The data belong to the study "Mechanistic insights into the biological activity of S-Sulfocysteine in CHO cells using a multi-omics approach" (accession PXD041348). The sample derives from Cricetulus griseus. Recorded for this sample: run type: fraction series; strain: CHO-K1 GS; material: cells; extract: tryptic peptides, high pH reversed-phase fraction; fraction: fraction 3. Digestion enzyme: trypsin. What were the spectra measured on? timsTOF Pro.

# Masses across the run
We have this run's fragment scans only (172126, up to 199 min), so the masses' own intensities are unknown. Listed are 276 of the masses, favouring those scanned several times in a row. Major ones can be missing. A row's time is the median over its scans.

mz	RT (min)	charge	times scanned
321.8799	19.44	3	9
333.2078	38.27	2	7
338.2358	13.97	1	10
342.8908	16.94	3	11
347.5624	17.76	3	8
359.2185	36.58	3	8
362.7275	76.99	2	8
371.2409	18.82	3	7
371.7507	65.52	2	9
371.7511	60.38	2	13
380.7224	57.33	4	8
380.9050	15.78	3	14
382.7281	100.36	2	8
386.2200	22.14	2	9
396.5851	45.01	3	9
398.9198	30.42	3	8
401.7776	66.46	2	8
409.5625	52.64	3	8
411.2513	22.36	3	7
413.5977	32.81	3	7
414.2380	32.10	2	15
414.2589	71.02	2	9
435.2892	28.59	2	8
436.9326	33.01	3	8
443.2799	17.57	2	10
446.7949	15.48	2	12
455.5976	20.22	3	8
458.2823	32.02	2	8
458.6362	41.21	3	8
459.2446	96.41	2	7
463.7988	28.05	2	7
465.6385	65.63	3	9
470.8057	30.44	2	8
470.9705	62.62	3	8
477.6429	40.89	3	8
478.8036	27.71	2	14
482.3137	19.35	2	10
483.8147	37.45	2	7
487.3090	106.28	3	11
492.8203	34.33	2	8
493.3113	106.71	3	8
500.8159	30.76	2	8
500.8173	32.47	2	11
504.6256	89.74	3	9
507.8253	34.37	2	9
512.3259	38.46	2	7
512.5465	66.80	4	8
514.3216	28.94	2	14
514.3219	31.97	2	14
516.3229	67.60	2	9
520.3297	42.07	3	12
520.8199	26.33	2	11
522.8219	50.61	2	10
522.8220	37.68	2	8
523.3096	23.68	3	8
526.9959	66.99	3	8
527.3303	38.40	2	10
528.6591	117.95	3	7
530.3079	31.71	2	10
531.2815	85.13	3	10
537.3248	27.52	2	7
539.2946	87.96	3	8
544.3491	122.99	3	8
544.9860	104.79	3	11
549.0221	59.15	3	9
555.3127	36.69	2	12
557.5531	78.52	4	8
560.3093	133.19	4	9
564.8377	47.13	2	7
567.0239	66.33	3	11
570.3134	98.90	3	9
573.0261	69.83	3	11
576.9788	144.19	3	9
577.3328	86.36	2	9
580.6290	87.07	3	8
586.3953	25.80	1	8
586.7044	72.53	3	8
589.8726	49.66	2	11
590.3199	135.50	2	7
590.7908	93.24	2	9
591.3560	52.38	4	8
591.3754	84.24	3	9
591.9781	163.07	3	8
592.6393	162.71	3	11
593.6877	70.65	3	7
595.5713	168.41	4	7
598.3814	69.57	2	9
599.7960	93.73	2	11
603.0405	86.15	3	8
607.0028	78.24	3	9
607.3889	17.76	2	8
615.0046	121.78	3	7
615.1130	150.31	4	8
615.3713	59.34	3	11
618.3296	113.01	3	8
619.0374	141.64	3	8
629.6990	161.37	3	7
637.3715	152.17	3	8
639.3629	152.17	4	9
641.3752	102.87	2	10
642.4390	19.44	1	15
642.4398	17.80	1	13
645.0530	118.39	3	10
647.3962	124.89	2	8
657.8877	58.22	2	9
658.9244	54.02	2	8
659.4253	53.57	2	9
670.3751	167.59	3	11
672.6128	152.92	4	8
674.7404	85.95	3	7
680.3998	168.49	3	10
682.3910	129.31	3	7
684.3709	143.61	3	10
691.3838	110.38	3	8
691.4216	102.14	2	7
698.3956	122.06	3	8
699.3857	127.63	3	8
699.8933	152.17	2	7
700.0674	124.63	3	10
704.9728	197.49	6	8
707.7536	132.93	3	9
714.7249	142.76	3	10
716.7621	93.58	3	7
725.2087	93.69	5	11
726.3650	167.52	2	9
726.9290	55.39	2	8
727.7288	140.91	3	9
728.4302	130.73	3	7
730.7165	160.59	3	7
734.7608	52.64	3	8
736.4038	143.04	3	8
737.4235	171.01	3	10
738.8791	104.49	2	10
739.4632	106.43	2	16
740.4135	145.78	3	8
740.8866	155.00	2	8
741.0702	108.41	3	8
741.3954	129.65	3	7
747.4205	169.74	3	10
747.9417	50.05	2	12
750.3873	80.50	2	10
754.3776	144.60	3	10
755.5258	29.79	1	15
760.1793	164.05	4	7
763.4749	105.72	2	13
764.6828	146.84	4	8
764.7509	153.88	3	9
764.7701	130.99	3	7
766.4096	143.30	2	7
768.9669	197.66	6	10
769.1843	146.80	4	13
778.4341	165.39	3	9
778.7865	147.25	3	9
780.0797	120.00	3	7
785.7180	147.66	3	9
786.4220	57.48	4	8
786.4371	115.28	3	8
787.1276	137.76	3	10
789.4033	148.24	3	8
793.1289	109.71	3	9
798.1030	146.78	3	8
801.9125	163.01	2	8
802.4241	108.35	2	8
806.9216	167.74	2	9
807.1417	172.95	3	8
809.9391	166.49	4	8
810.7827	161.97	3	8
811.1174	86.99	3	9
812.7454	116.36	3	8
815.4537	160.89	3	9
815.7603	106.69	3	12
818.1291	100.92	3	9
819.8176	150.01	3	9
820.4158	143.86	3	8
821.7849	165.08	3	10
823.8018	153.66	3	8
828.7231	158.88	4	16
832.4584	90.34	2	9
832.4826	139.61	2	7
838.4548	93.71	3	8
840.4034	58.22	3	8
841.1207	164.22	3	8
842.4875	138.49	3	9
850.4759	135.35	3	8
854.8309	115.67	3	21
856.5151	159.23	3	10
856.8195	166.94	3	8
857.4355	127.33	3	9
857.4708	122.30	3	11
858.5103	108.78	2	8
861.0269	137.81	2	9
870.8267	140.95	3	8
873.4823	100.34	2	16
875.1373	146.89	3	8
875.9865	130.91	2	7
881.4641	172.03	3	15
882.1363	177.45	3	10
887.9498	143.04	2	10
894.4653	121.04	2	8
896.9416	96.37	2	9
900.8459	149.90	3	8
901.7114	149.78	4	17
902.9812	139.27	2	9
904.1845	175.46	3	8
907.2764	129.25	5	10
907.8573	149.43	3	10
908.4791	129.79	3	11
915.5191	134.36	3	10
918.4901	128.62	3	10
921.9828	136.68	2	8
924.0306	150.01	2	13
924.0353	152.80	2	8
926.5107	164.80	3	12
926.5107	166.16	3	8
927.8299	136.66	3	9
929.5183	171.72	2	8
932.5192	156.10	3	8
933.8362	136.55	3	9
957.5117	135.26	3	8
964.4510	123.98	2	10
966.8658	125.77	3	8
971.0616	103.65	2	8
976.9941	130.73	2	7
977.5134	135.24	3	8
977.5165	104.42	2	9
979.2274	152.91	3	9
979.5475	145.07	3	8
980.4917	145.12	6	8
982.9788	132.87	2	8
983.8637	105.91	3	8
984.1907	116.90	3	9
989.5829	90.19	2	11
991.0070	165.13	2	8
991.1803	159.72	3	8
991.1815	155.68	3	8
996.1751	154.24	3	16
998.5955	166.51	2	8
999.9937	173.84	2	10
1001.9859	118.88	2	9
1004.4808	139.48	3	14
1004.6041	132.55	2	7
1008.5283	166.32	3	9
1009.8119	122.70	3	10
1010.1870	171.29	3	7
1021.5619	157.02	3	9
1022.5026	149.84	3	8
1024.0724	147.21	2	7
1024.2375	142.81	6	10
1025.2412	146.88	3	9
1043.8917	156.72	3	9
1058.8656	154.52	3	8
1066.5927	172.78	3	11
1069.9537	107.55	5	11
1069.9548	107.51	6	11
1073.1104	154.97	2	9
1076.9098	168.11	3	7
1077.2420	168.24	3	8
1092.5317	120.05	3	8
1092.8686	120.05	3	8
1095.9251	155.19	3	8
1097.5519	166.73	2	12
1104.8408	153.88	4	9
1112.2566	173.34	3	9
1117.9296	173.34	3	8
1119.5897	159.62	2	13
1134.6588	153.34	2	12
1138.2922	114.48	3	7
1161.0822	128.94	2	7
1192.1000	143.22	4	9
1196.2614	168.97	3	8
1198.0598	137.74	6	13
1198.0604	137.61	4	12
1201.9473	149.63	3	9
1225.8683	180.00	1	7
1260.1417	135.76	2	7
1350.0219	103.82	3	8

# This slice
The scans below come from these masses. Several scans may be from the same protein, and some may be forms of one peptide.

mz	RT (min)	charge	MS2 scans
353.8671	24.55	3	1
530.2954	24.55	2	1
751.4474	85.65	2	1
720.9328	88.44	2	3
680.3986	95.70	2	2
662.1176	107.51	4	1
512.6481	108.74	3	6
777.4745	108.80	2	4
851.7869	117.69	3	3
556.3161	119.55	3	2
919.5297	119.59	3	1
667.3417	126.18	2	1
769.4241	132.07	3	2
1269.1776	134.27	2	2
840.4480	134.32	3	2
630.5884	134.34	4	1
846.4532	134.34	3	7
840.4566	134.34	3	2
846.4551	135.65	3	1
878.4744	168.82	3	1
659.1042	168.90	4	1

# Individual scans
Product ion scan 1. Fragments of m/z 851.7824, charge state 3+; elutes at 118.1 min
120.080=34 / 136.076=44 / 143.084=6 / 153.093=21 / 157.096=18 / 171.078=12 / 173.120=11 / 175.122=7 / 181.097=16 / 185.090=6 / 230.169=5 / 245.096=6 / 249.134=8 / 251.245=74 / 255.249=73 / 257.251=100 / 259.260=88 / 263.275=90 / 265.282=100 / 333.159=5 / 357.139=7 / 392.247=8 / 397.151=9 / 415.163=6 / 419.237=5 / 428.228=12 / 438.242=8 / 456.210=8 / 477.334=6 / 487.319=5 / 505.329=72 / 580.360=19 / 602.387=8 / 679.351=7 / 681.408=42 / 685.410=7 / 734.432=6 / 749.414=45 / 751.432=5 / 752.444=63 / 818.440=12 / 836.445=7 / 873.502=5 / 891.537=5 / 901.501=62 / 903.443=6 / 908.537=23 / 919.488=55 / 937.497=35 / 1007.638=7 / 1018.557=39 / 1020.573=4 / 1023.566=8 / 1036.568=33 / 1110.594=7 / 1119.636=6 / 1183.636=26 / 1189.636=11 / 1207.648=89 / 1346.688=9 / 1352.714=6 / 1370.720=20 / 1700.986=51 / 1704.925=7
Matches:
  [TMTpro]-SIPM[Oxidation]STVFYPSDGVATEK[TMTpro] - very high
Protein: Transketolase (Tkt, G3GUU5)
Labelled peaks: 580.36 y2 +EK[TMTpro], 681.41 y3 +T, 752.44 y4 +A, 908.54 y6 +GV, 1023.57 y7 +D, 1110.59 y8 +S, 1207.65 y9 +P, 1370.72 y10 +Y, 392.25 b1 +[TMTpro]-S, 505.33 b2 +I, 602.39 b3 +P, 749.41 b4 +M[Oxidation], 836.45 b5 +S, 937.50 b6 +T, 1036.57 b7 +V, 1183.64 b8 +F, 1346.69 b9 +Y, 734.43 y4-H2O, 1189.64 y9-H2O, 1352.71 y10-H2O, 487.32 b2-H2O, 818.44 b5-H2O, 873.50 b6-CH4SO, 919.49 b6-H2O, 1018.56 b7-H2O, 1119.64 b8-CH4SO, 477.33 a2, 157.10 int GV, 185.09 int PS, 245.10 int PM[Oxidation], 357.14 int PSDG, 456.21 int PSDGV, 120.08 Imm-F, 136.08 Imm-Y

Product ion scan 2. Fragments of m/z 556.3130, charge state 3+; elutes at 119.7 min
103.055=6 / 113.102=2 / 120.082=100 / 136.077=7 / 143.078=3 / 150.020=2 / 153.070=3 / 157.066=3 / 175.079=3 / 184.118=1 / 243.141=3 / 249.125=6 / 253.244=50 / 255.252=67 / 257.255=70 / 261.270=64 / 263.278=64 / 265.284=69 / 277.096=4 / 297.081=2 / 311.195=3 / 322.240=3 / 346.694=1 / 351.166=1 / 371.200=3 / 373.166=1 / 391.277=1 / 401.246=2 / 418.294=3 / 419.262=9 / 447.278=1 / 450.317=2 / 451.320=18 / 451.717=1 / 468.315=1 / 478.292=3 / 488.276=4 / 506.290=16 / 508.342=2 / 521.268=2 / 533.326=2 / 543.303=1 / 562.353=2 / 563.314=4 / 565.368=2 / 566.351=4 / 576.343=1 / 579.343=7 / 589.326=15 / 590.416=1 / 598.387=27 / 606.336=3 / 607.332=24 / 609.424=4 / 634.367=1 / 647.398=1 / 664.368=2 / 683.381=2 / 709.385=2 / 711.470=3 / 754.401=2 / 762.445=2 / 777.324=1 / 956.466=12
Matches:
  [TMTpro]-NSTFSDIFK[TMTpro] - very high
Protein: Transketolase (Tkt, G3GUU5)
Labelled peaks: 451.32 y1 +K[TMTpro], 598.39 y2 +F, 711.47 y3 +I, 419.26 b1 +[TMTpro]-N, 506.29 b2 +S, 607.33 b3 +T, 754.40 b4 +F, 956.47 b6 +SD, 488.28 b2-H2O, 589.33 b3-H2O, 478.29 a2, 579.34 a3, 120.08 Imm-F

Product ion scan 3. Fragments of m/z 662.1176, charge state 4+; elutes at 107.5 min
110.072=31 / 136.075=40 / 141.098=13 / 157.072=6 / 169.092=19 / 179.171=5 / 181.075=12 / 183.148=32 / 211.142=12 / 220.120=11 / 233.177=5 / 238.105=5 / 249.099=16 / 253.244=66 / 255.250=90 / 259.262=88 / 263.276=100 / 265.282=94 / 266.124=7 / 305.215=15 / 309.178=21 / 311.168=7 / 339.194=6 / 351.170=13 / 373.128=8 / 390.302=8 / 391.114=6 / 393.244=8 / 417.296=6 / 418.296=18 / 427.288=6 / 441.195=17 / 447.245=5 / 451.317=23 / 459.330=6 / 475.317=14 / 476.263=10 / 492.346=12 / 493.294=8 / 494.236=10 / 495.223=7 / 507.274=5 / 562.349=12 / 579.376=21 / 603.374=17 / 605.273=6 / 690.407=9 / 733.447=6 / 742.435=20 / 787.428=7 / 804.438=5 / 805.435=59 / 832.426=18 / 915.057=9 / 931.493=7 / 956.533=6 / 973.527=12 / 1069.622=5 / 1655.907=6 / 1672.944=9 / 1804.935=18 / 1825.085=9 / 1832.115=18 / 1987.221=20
Matches:
  [TMTpro]-LGQSDPAPLQHQLDVYQK[TMTpro] - very high
Protein: Transketolase (Tkt, G3GUU5)
Labelled peaks: 451.32 y1 +K[TMTpro], 579.38 y2 +Q, 742.44 y3 +Y, 956.53 y5 +DV, 1069.62 y6 +L, 1672.94 y11, 418.30 b1 +[TMTpro]-L, 475.32 b2 +G, 603.37 b3 +Q, 690.41 b4 +S, 805.44 b5 +D, 973.53 b7 +PA, 1804.94 b14, 562.35 y2-NH3, 1655.91 y11-NH3, 787.43 b5-H2O, 390.30 a1, 494.24 int HQLD, 110.07 Imm-H, 136.08 Imm-Y, 305.22 cleaved tag

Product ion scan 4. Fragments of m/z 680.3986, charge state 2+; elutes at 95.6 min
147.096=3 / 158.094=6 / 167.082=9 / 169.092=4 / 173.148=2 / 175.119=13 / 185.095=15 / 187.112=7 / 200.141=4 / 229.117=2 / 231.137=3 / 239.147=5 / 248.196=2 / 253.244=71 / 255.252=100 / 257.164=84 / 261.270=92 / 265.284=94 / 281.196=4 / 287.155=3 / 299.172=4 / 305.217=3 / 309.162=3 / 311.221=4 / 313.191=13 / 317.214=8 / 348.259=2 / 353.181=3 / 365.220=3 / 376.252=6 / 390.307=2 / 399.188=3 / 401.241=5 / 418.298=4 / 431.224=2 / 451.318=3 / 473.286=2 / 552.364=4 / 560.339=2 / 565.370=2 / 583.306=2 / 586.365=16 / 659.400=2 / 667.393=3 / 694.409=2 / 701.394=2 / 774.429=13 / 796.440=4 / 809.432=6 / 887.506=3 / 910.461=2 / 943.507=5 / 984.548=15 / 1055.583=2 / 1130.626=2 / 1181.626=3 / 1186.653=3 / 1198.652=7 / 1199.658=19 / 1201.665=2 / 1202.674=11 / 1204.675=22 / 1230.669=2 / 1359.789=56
Matches:
  [TMTpro]-APSVDIANIR - moderate
Protein: Transketolase (Tkt, G3GUU5), if the peptide is right
Labelled peaks: 175.12 y1 +R, 473.29 y4 +ANI, 586.37 y5 +I, 701.39 y6 +D, 984.55 y9 +PSV, 376.25 b1 +[TMTpro]-A, 560.34 b3 +PS, 659.40 b4 +V, 774.43 b5 +D, 887.51 b6 +I, 158.09 y1-NH3, 1055.58 b8-NH3, 348.26 a1, 1359.79 prec, 305.22 cleaved tag

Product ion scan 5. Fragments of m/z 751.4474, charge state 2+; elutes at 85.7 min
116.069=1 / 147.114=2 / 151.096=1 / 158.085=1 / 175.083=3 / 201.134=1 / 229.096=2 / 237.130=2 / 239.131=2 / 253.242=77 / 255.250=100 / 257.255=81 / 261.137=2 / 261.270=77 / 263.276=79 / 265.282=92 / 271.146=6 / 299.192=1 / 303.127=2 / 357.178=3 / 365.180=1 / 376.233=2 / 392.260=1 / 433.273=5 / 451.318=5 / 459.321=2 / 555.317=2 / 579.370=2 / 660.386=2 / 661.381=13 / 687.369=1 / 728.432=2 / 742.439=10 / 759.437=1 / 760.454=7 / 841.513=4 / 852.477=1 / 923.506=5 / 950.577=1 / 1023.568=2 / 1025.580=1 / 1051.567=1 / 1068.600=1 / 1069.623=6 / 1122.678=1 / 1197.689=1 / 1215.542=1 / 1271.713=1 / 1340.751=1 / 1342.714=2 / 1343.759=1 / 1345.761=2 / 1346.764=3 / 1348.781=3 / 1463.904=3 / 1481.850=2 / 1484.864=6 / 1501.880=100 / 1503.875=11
Against scan 3, the neutral mass is about 1143.56 Da lighter. Recurring here: that scan's y1, y2, y3 and y6. Moved by the same mass: scan 3's b14 to 661.38 (b3 here).
Matches:
  [TMTpro]-QLDVYQK[TMTpro] - low
Protein: Transketolase (Tkt, G3GUU5), if the peptide is right
Labelled peaks: 451.32 y1 +K[TMTpro], 579.37 y2 +Q, 742.44 y3 +Y, 841.51 y4 +V, 1069.62 y6 +LD, 433.27 b1 +[TMTpro]-Q, 661.38 b3 +LD, 760.45 b4 +V, 923.51 b5 +Y, 1051.57 b6 +Q, 1501.88 prec

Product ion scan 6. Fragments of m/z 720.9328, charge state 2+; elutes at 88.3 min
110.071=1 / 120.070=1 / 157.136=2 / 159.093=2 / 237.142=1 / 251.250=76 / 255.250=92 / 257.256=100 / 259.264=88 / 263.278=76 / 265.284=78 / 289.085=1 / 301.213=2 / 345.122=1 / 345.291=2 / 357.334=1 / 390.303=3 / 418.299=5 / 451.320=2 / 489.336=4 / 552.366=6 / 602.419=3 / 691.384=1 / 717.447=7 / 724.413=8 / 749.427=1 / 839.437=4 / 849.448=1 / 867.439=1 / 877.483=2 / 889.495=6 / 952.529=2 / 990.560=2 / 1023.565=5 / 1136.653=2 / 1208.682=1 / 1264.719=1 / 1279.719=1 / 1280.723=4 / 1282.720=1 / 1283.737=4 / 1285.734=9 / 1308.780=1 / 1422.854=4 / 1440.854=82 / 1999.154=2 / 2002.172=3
Matches:
  [TMTpro]-IALDGDTK[TMTpro] - high
Protein: Transketolase (Tkt, G3GUU5)
Labelled peaks: 451.32 y1 +K[TMTpro], 552.37 y2 +T, 724.41 y4 +GD, 839.44 y5 +D, 952.53 y6 +L, 1023.57 y7 +A, 418.30 b1 +[TMTpro]-I, 489.34 b2 +A, 602.42 b3 +L, 717.45 b4 +D, 889.50 b6 +GD, 390.30 a1, 1440.85 prec

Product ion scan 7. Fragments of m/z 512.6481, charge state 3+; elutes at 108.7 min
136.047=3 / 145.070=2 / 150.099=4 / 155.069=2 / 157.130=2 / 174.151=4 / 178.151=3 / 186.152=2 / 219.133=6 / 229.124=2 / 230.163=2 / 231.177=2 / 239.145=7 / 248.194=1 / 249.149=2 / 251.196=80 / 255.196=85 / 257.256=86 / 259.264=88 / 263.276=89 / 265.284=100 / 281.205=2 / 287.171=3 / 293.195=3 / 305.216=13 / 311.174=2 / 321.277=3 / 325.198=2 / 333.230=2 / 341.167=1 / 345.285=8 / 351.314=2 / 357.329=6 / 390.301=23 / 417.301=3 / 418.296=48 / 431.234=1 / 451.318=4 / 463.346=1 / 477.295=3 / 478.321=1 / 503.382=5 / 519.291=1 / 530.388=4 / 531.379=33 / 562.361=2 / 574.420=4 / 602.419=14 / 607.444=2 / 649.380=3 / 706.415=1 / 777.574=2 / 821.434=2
Matches:
  [TMTpro]-IIALDGDT[Dehydrated]K[TMTpro] - low
  [TMTpro]-IIALDGD[Dehydrated]TK[TMTpro] - very low
Localization is not certain.
Protein: Transketolase (Tkt, G3GUU5)
Labelled peaks (best match): 451.32 y1 +K[TMTpro], 649.38 y3 +DT[Dehydrated], 325.20 y3²⁺, 706.42 y4 +G, 821.43 y5 +D, 418.30 b1 +[TMTpro]-I, 531.38 b2 +I, 602.42 b3 +A, 390.30 a1, 503.38 a2, 574.42 a3, 305.22 cleaved tag

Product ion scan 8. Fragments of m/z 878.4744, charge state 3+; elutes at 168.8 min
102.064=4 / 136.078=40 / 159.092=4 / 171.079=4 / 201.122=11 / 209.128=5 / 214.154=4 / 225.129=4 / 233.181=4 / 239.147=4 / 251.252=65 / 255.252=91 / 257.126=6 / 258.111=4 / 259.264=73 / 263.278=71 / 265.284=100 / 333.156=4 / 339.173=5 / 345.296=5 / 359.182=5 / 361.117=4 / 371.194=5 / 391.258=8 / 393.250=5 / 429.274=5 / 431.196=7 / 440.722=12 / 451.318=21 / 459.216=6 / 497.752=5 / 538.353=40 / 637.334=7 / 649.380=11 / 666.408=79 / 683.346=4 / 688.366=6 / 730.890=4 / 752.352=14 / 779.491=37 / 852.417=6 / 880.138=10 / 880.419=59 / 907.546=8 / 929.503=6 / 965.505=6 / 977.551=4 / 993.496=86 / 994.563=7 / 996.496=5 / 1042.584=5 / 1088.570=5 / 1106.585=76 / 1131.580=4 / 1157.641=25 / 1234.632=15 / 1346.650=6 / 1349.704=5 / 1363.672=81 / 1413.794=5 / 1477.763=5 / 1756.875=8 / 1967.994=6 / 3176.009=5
Matches:
  [TMTpro]-NM[Oxidation]ADQIIQEIYSQIQSK[TMTpro] - very high
Protein: Transketolase (Tkt, G3GUU5)
Labelled peaks: 451.32 y1 +K[TMTpro], 538.35 y2 +S, 666.41 y3 +Q, 779.49 y4 +I, 907.55 y5 +Q, 1157.64 y7 +YS, 637.33 b3 +[TMTpro]-NM[Oxidation]A, 752.35 b4 +D, 880.42 b5 +Q, 993.50 b6 +I, 1106.59 b7 +I, 1234.63 b8 +Q, 1363.67 b9 +E, 1967.99 b14, 649.38 y3-NH3, 977.55 y6-NH3, 929.50 b6-CH4SO, 1042.58 b7-CH4SO, 1088.57 b7-H2O, 1346.65 b9-NH3, 391.26 a1, 852.42 a5, 965.51 a6, 371.19 int IQE, 136.08 Imm-Y

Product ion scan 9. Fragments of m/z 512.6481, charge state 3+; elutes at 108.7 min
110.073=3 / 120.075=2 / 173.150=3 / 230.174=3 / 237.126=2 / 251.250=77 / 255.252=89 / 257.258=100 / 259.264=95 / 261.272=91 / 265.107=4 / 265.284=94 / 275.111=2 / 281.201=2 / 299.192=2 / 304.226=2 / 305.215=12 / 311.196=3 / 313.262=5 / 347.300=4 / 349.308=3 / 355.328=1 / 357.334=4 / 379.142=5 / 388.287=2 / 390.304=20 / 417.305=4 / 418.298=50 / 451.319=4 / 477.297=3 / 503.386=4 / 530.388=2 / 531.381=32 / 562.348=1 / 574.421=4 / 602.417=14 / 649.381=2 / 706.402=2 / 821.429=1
Matches:
  [TMTpro]-IIALDGDT[Dehydrated]K[TMTpro] - low
  [TMTpro]-IIALDGD[Dehydrated]TK[TMTpro] - very low
Localization is not certain.
Protein: Transketolase (Tkt, G3GUU5)
Labelled peaks (best match): 451.32 y1 +K[TMTpro], 649.38 y3 +DT[Dehydrated], 706.40 y4 +G, 821.43 y5 +D, 418.30 b1 +[TMTpro]-I, 531.38 b2 +I, 602.42 b3 +A, 390.30 a1, 503.39 a2, 574.42 a3, 305.22 cleaved tag

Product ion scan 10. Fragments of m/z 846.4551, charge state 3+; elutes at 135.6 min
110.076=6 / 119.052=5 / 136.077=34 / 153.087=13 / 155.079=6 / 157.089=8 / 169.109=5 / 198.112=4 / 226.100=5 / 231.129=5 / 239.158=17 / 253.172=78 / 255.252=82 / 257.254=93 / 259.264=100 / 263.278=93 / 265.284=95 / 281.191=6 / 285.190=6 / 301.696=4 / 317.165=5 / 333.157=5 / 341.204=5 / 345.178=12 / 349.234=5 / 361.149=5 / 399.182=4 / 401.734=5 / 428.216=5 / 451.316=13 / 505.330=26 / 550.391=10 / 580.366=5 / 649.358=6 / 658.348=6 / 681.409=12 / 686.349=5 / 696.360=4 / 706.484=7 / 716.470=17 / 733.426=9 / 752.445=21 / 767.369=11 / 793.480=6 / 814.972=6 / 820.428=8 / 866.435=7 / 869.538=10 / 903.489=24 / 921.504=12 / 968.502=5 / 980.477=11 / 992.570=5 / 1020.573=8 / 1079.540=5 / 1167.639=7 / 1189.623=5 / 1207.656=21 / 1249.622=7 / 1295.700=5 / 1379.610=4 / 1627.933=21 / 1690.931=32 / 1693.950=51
Relative to scan 1, this peptide measures about 15.98 Da lighter. Recurring here: scan 1's b2, y2, y3, y4 and y9. Shifted by that mass: scan 1's b4 to 733.43, b6 to 921.50, b7 to 1020.57, b8 to 1167.64.
Matches:
  [TMTpro]-SIPMSTVFYPSDGVATEK[TMTpro] - very high
Protein: Transketolase (Tkt, G3GUU5)
Labelled peaks: 451.32 y1 +K[TMTpro], 580.37 y2 +E, 681.41 y3 +T, 341.20 y3²⁺, 752.45 y4 +A, 1207.66 y9, 968.50 y15²⁺, 505.33 b2 +[TMTpro]-SI, 733.43 b4 +PM, 921.50 b6 +ST, 1020.57 b7 +V, 1167.64 b8 +F, 1189.62 y9-H2O, 903.49 b6-H2O, 992.57 a7, 136.08 Imm-Y

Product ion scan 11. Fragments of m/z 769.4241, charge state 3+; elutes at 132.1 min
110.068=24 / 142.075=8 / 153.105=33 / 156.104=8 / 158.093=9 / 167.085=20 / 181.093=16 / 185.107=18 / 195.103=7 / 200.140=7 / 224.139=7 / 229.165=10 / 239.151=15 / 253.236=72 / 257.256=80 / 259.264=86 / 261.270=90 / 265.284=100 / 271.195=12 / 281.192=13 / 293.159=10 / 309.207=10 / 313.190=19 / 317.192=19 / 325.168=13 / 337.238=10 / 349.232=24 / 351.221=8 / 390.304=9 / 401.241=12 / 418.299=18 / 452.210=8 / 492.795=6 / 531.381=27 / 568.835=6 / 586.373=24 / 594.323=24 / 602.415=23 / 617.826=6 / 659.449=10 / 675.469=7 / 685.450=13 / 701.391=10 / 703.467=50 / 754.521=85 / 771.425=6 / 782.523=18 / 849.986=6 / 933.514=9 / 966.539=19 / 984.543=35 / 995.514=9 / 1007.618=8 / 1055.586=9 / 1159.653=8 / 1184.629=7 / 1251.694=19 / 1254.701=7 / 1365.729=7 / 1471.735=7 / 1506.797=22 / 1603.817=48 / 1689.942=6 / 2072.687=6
Matches:
  [TMTpro]-ILATPPQE[Dehydrated]DAPSVDIANIR - low
  [TMTpro]-ILATPPQED[Dehydrated]APSVDIANIR - very low
Localization is not certain.
Protein: Transketolase (Tkt, G3GUU5), if the peptide is right
Labelled peaks (best match): 586.37 y5, 701.39 y6 +D, 984.54 y9 +PSV, 1055.59 y10 +A, 1603.82 y15, 418.30 b1 +[TMTpro]-I, 531.38 b2 +L, 602.42 b3 +A, 703.47 b4 +T, 1251.69 b9, 1506.80 b12 +APS, 158.09 y1-NH3, 966.54 y9-H2O, 685.45 b4-H2O, 782.52 b5-H2O, 1007.62 b7-H2O, 390.30 a1, 675.47 a4

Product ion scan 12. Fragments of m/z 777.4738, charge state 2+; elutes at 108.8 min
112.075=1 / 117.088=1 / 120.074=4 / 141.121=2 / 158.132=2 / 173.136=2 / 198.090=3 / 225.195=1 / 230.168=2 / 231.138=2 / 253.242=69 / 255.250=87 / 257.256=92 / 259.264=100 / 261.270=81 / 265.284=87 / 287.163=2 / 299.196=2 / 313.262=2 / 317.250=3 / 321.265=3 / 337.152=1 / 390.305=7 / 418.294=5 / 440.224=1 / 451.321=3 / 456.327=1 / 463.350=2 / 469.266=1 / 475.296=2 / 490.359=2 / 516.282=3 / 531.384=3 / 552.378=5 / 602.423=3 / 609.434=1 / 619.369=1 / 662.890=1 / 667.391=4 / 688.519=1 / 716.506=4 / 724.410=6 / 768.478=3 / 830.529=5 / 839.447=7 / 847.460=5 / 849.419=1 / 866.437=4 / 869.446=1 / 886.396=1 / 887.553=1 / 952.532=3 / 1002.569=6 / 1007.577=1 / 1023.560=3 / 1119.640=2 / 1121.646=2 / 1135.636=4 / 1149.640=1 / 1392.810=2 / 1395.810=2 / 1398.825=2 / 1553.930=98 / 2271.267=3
Compared with scan 6, the neutral mass is about 113.08 Da heavier. The peaks in common include scan 6's b1, y1, y2, y4, y5, y6 and y7. Shifted by that mass: that scan's b2 to 602.42 (b3 here), b4 to 830.53 (b5 here), b6 to 1002.57 (b7 here).
Matches:
  [TMTpro]-IIALDGDTK[TMTpro] - high
Protein: Transketolase (Tkt, G3GUU5)
Labelled peaks: 451.32 y1 +K[TMTpro], 552.38 y2 +T, 667.39 y3 +D, 724.41 y4 +G, 839.45 y5 +D, 952.53 y6 +L, 1023.56 y7 +A, 418.29 b1 +[TMTpro]-I, 531.38 b2 +I, 602.42 b3 +A, 830.53 b5 +LD, 887.55 b6 +G, 1002.57 b7 +D, 1119.64 y8-NH3, 390.31 a1, 768.48 prec-H2O²⁺

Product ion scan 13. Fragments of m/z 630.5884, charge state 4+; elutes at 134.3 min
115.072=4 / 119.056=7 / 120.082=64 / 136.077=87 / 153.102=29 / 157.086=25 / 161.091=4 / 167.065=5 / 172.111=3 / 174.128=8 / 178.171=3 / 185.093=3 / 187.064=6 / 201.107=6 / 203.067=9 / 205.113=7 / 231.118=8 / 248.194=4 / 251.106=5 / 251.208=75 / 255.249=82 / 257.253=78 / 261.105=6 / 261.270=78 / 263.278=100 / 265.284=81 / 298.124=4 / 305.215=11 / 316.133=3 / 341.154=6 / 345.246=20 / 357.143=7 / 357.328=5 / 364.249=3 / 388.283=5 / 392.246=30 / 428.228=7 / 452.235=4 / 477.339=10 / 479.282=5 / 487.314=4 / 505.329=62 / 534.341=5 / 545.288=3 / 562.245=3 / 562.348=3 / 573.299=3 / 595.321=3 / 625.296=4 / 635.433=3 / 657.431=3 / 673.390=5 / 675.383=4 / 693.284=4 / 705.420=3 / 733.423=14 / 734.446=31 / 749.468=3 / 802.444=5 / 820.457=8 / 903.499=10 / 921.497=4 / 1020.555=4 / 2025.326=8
Relative to scan 10, the neutral mass is about 18.02 Da lighter. The peaks in common include scan 10's b2, b4, b6 and b7.
Matches:
  [TMTpro]-SIPMSTVFYPSDGVAT[Dehydrated]EK[TMTpro] - low
  [TMTpro]-SIPMSTVFYPSDGVATE[Dehydrated]K[TMTpro] - very low
Localization is not certain.
Protein: Transketolase (Tkt, G3GUU5)
Labelled peaks (best match): 734.45 y4, 595.32 y9²⁺, 392.25 b1 +[TMTpro]-S, 505.33 b2 +I, 733.42 b4 +PM, 820.46 b5 +S, 921.50 b6 +T, 1020.56 b7 +V, 562.35 y2-H2O, 487.31 b2-H2O, 802.44 b5-H2O, 903.50 b6-H2O, 364.25 a1, 477.34 a2, 298.12 int PMS-H2O, 316.13 int PMS, 120.08 Imm-F, 136.08 Imm-Y, 305.22 cleaved tag

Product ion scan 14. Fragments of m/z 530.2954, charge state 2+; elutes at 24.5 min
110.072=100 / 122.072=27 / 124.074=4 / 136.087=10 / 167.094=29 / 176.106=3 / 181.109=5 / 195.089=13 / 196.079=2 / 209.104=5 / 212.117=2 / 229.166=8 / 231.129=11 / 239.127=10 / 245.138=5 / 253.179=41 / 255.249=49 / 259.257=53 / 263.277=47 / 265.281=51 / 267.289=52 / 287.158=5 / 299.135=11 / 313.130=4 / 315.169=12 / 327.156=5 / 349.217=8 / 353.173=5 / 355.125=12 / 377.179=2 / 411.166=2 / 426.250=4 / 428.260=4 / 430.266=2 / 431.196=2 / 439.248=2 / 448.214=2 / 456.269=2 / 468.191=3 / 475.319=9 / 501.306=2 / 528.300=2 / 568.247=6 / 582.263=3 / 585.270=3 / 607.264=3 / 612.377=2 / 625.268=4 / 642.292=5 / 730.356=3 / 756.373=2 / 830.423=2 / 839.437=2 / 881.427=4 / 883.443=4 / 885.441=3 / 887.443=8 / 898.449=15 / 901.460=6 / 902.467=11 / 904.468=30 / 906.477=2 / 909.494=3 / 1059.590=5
Matches:
  [TMTpro]-LGHASDR - moderate
  [TMTpro]-LGHSGER - very low
More than one peptide fits the precursor and some of the fragments.
Protein: Transketolase (Tkt, G3GUU5), if the peptide is right
Labelled peaks (best match): 377.18 y3 +SDR, 448.21 y4 +A, 585.27 y5 +H, 642.29 y6 +G, 475.32 b2 +[TMTpro]-LG, 612.38 b3 +H, 568.25 y5-NH3, 625.27 y6-NH3, 1059.59 prec, 110.07 Imm-H

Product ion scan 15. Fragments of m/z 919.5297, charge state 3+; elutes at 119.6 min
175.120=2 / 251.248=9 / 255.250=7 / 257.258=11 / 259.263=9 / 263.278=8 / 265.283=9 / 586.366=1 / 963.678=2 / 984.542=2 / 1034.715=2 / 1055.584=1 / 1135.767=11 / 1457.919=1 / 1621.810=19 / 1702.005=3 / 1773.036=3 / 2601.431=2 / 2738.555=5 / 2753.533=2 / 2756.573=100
Matches:
  [TMTpro]-K[TMTpro]ILATPPQEDAPSVDIANIR - high
Protein: Transketolase (Tkt, G3GUU5)
Labelled peaks: 175.12 y1 +R, 586.37 y5, 984.54 y9, 1055.58 y10 +A, 1621.81 y15, 963.68 b3 +[TMTpro]-K[TMTpro]IL, 1034.72 b4 +A, 1135.77 b5 +T, 1457.92 b8 +PPQ, 1702.01 b10 +ED, 1773.04 b11 +A, 2756.57 prec

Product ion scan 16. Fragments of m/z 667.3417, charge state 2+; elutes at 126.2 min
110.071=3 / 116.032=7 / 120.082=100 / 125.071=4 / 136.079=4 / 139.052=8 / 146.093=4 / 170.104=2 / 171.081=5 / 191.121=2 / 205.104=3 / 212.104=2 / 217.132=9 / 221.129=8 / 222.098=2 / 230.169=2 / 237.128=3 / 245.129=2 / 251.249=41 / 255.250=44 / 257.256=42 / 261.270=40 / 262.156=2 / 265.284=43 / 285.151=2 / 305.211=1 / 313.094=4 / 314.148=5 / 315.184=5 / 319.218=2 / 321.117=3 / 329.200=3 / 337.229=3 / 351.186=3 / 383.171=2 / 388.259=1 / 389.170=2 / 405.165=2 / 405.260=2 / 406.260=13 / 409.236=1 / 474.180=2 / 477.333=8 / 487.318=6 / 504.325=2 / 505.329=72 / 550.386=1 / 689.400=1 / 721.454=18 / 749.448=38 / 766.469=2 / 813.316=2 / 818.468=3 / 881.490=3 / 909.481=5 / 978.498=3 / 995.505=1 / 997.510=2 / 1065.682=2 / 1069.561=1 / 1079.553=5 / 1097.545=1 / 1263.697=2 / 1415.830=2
Matches:
  [TMTpro]-TVPFC[Carbamidomethyl]STFA - high
Protein: Transketolase (Tkt, G3GUU5)
Labelled peaks: 406.26 b1 +[TMTpro]-T, 505.33 b2 +V, 749.45 b4 +PF, 909.48 b5 +C[Carbamidomethyl], 1097.55 b7 +ST, 487.32 b2-H2O, 978.50 b6-H2O, 1079.55 b7-H2O, 477.33 a2, 721.45 a4, 881.49 a5, 1069.56 a7, 217.13 int PF-CO, 245.13 int PF, 120.08 Imm-F, 305.21 cleaved tag

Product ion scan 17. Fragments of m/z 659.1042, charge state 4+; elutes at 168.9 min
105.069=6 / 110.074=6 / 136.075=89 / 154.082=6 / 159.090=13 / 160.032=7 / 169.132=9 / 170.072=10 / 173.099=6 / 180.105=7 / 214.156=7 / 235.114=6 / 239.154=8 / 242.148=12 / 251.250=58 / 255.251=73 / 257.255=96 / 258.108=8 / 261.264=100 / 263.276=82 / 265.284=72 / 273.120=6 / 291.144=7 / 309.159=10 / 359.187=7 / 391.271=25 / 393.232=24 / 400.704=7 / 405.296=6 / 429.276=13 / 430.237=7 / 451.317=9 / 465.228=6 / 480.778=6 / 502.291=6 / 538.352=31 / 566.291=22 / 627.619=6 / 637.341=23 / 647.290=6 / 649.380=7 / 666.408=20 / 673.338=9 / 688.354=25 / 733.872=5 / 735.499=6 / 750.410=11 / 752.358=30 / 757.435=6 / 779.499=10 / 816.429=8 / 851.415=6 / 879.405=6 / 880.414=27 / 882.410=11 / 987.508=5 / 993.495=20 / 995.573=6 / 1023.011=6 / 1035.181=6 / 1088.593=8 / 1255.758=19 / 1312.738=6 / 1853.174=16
Same neutral mass as scan 8, in a different charge state and at about the same time. The peaks in common include that scan's b3, b4, b5, b6, y1, y2, y3 and y4.
Matches:
  [TMTpro]-NM[Oxidation]ADQIIQEIYSQIQSK[TMTpro] - very high
Protein: Transketolase (Tkt, G3GUU5)
Labelled peaks: 451.32 y1 +K[TMTpro], 538.35 y2 +S, 666.41 y3 +Q, 779.50 y4 +I, 566.29 b2 +[TMTpro]-NM[Oxidation], 637.34 b3 +A, 752.36 b4 +D, 880.41 b5 +Q, 993.50 b6 +I, 649.38 y3-NH3, 502.29 b2-CH4SO, 688.35 b4-CH4SO, 136.08 Imm-Y

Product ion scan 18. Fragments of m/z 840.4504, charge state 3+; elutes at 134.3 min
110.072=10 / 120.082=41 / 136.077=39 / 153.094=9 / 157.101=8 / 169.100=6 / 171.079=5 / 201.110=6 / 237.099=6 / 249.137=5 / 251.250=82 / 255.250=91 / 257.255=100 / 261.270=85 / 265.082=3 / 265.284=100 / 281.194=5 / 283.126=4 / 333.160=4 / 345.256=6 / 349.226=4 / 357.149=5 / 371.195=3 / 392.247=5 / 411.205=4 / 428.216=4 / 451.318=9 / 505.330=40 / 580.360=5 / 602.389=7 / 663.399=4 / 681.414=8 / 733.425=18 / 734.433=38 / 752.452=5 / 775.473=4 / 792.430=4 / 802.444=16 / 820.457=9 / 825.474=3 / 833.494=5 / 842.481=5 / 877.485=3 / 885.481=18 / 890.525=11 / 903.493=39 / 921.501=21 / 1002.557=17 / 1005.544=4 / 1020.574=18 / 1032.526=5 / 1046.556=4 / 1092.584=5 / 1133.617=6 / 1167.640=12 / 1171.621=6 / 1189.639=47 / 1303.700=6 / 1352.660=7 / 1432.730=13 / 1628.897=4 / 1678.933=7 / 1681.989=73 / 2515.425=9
Matches: unassigned

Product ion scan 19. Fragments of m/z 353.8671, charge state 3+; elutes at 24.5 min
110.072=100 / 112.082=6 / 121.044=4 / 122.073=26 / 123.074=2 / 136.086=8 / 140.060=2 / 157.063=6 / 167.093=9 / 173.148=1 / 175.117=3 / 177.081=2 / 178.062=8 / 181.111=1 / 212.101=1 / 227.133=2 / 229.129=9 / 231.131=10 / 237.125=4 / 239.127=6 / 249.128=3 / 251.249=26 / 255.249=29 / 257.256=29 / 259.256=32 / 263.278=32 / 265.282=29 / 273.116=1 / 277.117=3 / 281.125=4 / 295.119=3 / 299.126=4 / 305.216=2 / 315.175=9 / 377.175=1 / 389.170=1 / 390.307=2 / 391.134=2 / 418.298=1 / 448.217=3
Matches:
  [TMTpro]-LGHASDR - high
Protein: Transketolase (Tkt, G3GUU5)
Labelled peaks: 175.12 y1 +R, 377.18 y3 +SD, 448.22 y4 +A, 418.30 b1 +[TMTpro]-L, 273.12 y2-NH3, 390.31 a1, 110.07 Imm-H, 305.22 cleaved tag

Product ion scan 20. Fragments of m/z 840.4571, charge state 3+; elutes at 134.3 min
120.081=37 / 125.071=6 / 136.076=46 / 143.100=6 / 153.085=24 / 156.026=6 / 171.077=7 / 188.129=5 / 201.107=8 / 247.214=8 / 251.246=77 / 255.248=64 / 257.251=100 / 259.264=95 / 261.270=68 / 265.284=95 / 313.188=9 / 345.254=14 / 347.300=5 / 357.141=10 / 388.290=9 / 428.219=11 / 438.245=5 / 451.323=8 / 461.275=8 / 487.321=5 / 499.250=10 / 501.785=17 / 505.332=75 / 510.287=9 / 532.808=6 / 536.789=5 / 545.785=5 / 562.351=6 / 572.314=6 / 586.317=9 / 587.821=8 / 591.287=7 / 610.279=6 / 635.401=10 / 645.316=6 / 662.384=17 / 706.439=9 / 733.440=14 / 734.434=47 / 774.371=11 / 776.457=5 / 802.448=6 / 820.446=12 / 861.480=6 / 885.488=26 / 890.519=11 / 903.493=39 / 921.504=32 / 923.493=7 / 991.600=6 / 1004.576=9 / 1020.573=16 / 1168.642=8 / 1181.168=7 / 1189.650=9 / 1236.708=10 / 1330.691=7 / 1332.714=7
Matches:
  [TMTpro]-SIPMSTVFYPSDGVAT[Dehydrated]EK[TMTpro] - low
  [TMTpro]-SIPMSTVFYPSDGVATE[Dehydrated]K[TMTpro] - low
Localization is not certain.
Protein: Transketolase (Tkt, G3GUU5)
Labelled peaks (best match): 451.32 y1 +K[TMTpro], 734.43 y4 +AT[Dehydrated]E, 890.52 y6 +GV, 1189.65 y9 +PSD, 505.33 b2 +[TMTpro]-SI, 820.45 b5 +PMS, 921.50 b6 +T, 1020.57 b7 +V, 1330.69 b9 +FY, 562.35 y2-H2O, 586.32 y9-H2O²⁺, 487.32 b2-H2O, 802.45 b5-H2O, 903.49 b6-H2O, 357.14 int PSDG, 120.08 Imm-F, 136.08 Imm-Y

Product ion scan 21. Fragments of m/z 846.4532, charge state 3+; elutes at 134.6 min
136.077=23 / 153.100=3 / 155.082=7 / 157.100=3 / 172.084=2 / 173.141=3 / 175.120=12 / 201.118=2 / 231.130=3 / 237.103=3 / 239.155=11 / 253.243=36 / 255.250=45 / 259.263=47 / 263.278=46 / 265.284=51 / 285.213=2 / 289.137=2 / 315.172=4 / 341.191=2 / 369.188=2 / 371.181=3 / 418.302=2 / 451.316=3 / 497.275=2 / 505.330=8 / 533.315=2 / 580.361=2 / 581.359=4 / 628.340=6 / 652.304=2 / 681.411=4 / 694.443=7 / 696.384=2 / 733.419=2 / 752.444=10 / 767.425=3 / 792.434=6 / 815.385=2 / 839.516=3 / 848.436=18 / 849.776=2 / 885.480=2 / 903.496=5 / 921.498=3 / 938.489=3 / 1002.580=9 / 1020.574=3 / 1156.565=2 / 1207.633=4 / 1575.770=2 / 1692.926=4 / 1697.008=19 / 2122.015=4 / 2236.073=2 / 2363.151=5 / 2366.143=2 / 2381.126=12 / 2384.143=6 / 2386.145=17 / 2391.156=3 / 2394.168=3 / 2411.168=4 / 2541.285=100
Same precursor as scan 10. The peaks in common include scan 10's b4, b6, b7, y1, y2, y3, y4 and y9.
Matches:
  [TMTpro]-SIPMSTVFYPSDGVATEK[TMTpro] - high
Protein: Transketolase (Tkt, G3GUU5)
Labelled peaks: 451.32 y1 +K[TMTpro], 580.36 y2 +E, 681.41 y3 +T, 752.44 y4 +A, 1207.63 y9, 505.33 b2 +[TMTpro]-SI, 733.42 b4 +PM, 921.50 b6 +ST, 1020.57 b7 +V, 903.50 b6-H2O, 136.08 Imm-Y

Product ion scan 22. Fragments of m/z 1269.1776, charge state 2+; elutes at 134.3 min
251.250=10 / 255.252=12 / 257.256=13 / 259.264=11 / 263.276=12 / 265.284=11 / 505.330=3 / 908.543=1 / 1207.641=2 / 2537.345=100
Against scan 1, the neutral mass is about 15.98 Da lighter. Shared peaks include scan 1's b2, y6 and y9.
Matches:
  [TMTpro]-SIPMSTVFYPSDGVATEK[TMTpro] - low
Protein: Transketolase (Tkt, G3GUU5), if the peptide is right
Labelled peaks: 908.54 y6, 1207.64 y9 +PSD, 505.33 b2 +[TMTpro]-SI, 2537.35 prec

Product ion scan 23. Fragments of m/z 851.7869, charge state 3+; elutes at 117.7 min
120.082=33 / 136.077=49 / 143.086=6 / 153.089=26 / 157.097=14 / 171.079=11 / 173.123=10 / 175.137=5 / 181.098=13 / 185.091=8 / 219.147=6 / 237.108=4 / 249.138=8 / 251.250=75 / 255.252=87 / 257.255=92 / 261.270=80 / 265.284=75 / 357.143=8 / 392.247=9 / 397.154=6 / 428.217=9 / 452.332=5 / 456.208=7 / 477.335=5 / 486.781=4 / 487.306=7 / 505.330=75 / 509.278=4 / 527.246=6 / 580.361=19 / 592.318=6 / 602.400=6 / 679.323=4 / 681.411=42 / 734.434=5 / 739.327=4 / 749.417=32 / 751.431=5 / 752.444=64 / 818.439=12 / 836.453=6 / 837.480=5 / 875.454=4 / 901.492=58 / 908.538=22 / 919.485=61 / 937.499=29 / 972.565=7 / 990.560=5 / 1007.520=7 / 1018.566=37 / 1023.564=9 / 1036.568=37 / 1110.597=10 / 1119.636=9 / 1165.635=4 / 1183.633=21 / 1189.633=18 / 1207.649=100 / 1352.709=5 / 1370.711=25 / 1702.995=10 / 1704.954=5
The same precursor as scan 1 and at about the same time. Shared peaks include scan 1's y2, y3, y4, y6, y7, y8, y9 and y10.
Matches:
  [TMTpro]-SIPM[Oxidation]STVFYPSDGVATEK[TMTpro] - very high
Protein: Transketolase (Tkt, G3GUU5)
Labelled peaks: 580.36 y2 +EK[TMTpro], 681.41 y3 +T, 752.44 y4 +A, 908.54 y6 +GV, 1023.56 y7 +D, 1110.60 y8 +S, 1207.65 y9 +P, 1370.71 y10 +Y, 392.25 b1 +[TMTpro]-S, 505.33 b2 +I, 749.42 b4 +PM[Oxidation], 836.45 b5 +S, 937.50 b6 +T, 1036.57 b7 +V, 1183.63 b8 +F, 734.43 y4-H2O, 1189.63 y9-H2O, 1352.71 y10-H2O, 818.44 b5-H2O, 919.49 b6-H2O, 972.57 b7-CH4SO, 1119.64 b8-CH4SO, 1165.64 b8-H2O, 477.34 a2, 157.10 int GV, 185.09 int PS, 357.14 int PSDG, 456.21 int PSDGV, 527.25 int PSDGVA, 120.08 Imm-F, 136.08 Imm-Y

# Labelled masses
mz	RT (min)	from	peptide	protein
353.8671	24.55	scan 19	[TMTpro]-LGHASDR	Tkt
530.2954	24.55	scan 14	[TMTpro]-LGHASDR (uncertain)	Tkt, if the peptide is right
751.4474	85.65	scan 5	[TMTpro]-QLDVYQK[TMTpro] (uncertain)	Tkt, if the peptide is right
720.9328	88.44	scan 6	[TMTpro]-IALDGDTK[TMTpro]	Tkt
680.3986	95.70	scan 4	[TMTpro]-APSVDIANIR (uncertain)	Tkt, if the peptide is right
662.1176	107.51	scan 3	[TMTpro]-LGQSDPAPLQHQLDVYQK[TMTpro]	Tkt
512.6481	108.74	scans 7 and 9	[TMTpro]-IIALDGDT[Dehydrated]K[TMTpro] (site uncertain)	Tkt
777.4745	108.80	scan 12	[TMTpro]-IIALDGDTK[TMTpro]	Tkt
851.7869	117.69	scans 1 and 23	[TMTpro]-SIPM[Oxidation]STVFYPSDGVATEK[TMTpro]	Tkt
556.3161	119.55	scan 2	[TMTpro]-NSTFSDIFK[TMTpro]	Tkt
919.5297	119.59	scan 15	[TMTpro]-K[TMTpro]ILATPPQEDAPSVDIANIR	Tkt
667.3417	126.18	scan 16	[TMTpro]-TVPFC[Carbamidomethyl]STFA	Tkt
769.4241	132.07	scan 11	[TMTpro]-ILATPPQE[Dehydrated]DAPSVDIANIR (uncertain)	Tkt, if the peptide is right
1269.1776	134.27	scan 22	[TMTpro]-SIPMSTVFYPSDGVATEK[TMTpro] (uncertain)	Tkt, if the peptide is right
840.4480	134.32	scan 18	not assigned	-
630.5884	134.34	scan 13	[TMTpro]-SIPMSTVFYPSDGVAT[Dehydrated]EK[TMTpro] (site uncertain)	Tkt
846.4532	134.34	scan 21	[TMTpro]-SIPMSTVFYPSDGVATEK[TMTpro]	Tkt
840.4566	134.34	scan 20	[TMTpro]-SIPMSTVFYPSDGVAT[Dehydrated]EK[TMTpro] (site uncertain)	Tkt
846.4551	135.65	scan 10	[TMTpro]-SIPMSTVFYPSDGVATEK[TMTpro]	Tkt
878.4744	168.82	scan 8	[TMTpro]-NM[Oxidation]ADQIIQEIYSQIQSK[TMTpro]	Tkt
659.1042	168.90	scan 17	[TMTpro]-NM[Oxidation]ADQIIQEIYSQIQSK[TMTpro]	Tkt

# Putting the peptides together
- Scans 1, 2, 3, 6, 7, 8, 9, 10, 12, 13, 15, 16, 17, 19, 20, 21 and 23: 9 peptides of Transketolase (Tkt, G3GUU5). These scans cover residues 187-204, 265-281, 283-302, 328-352, 382-390 and 439-456 of its 623 residues. Scans 4, 5, 11, 14 and 22 may belong here too.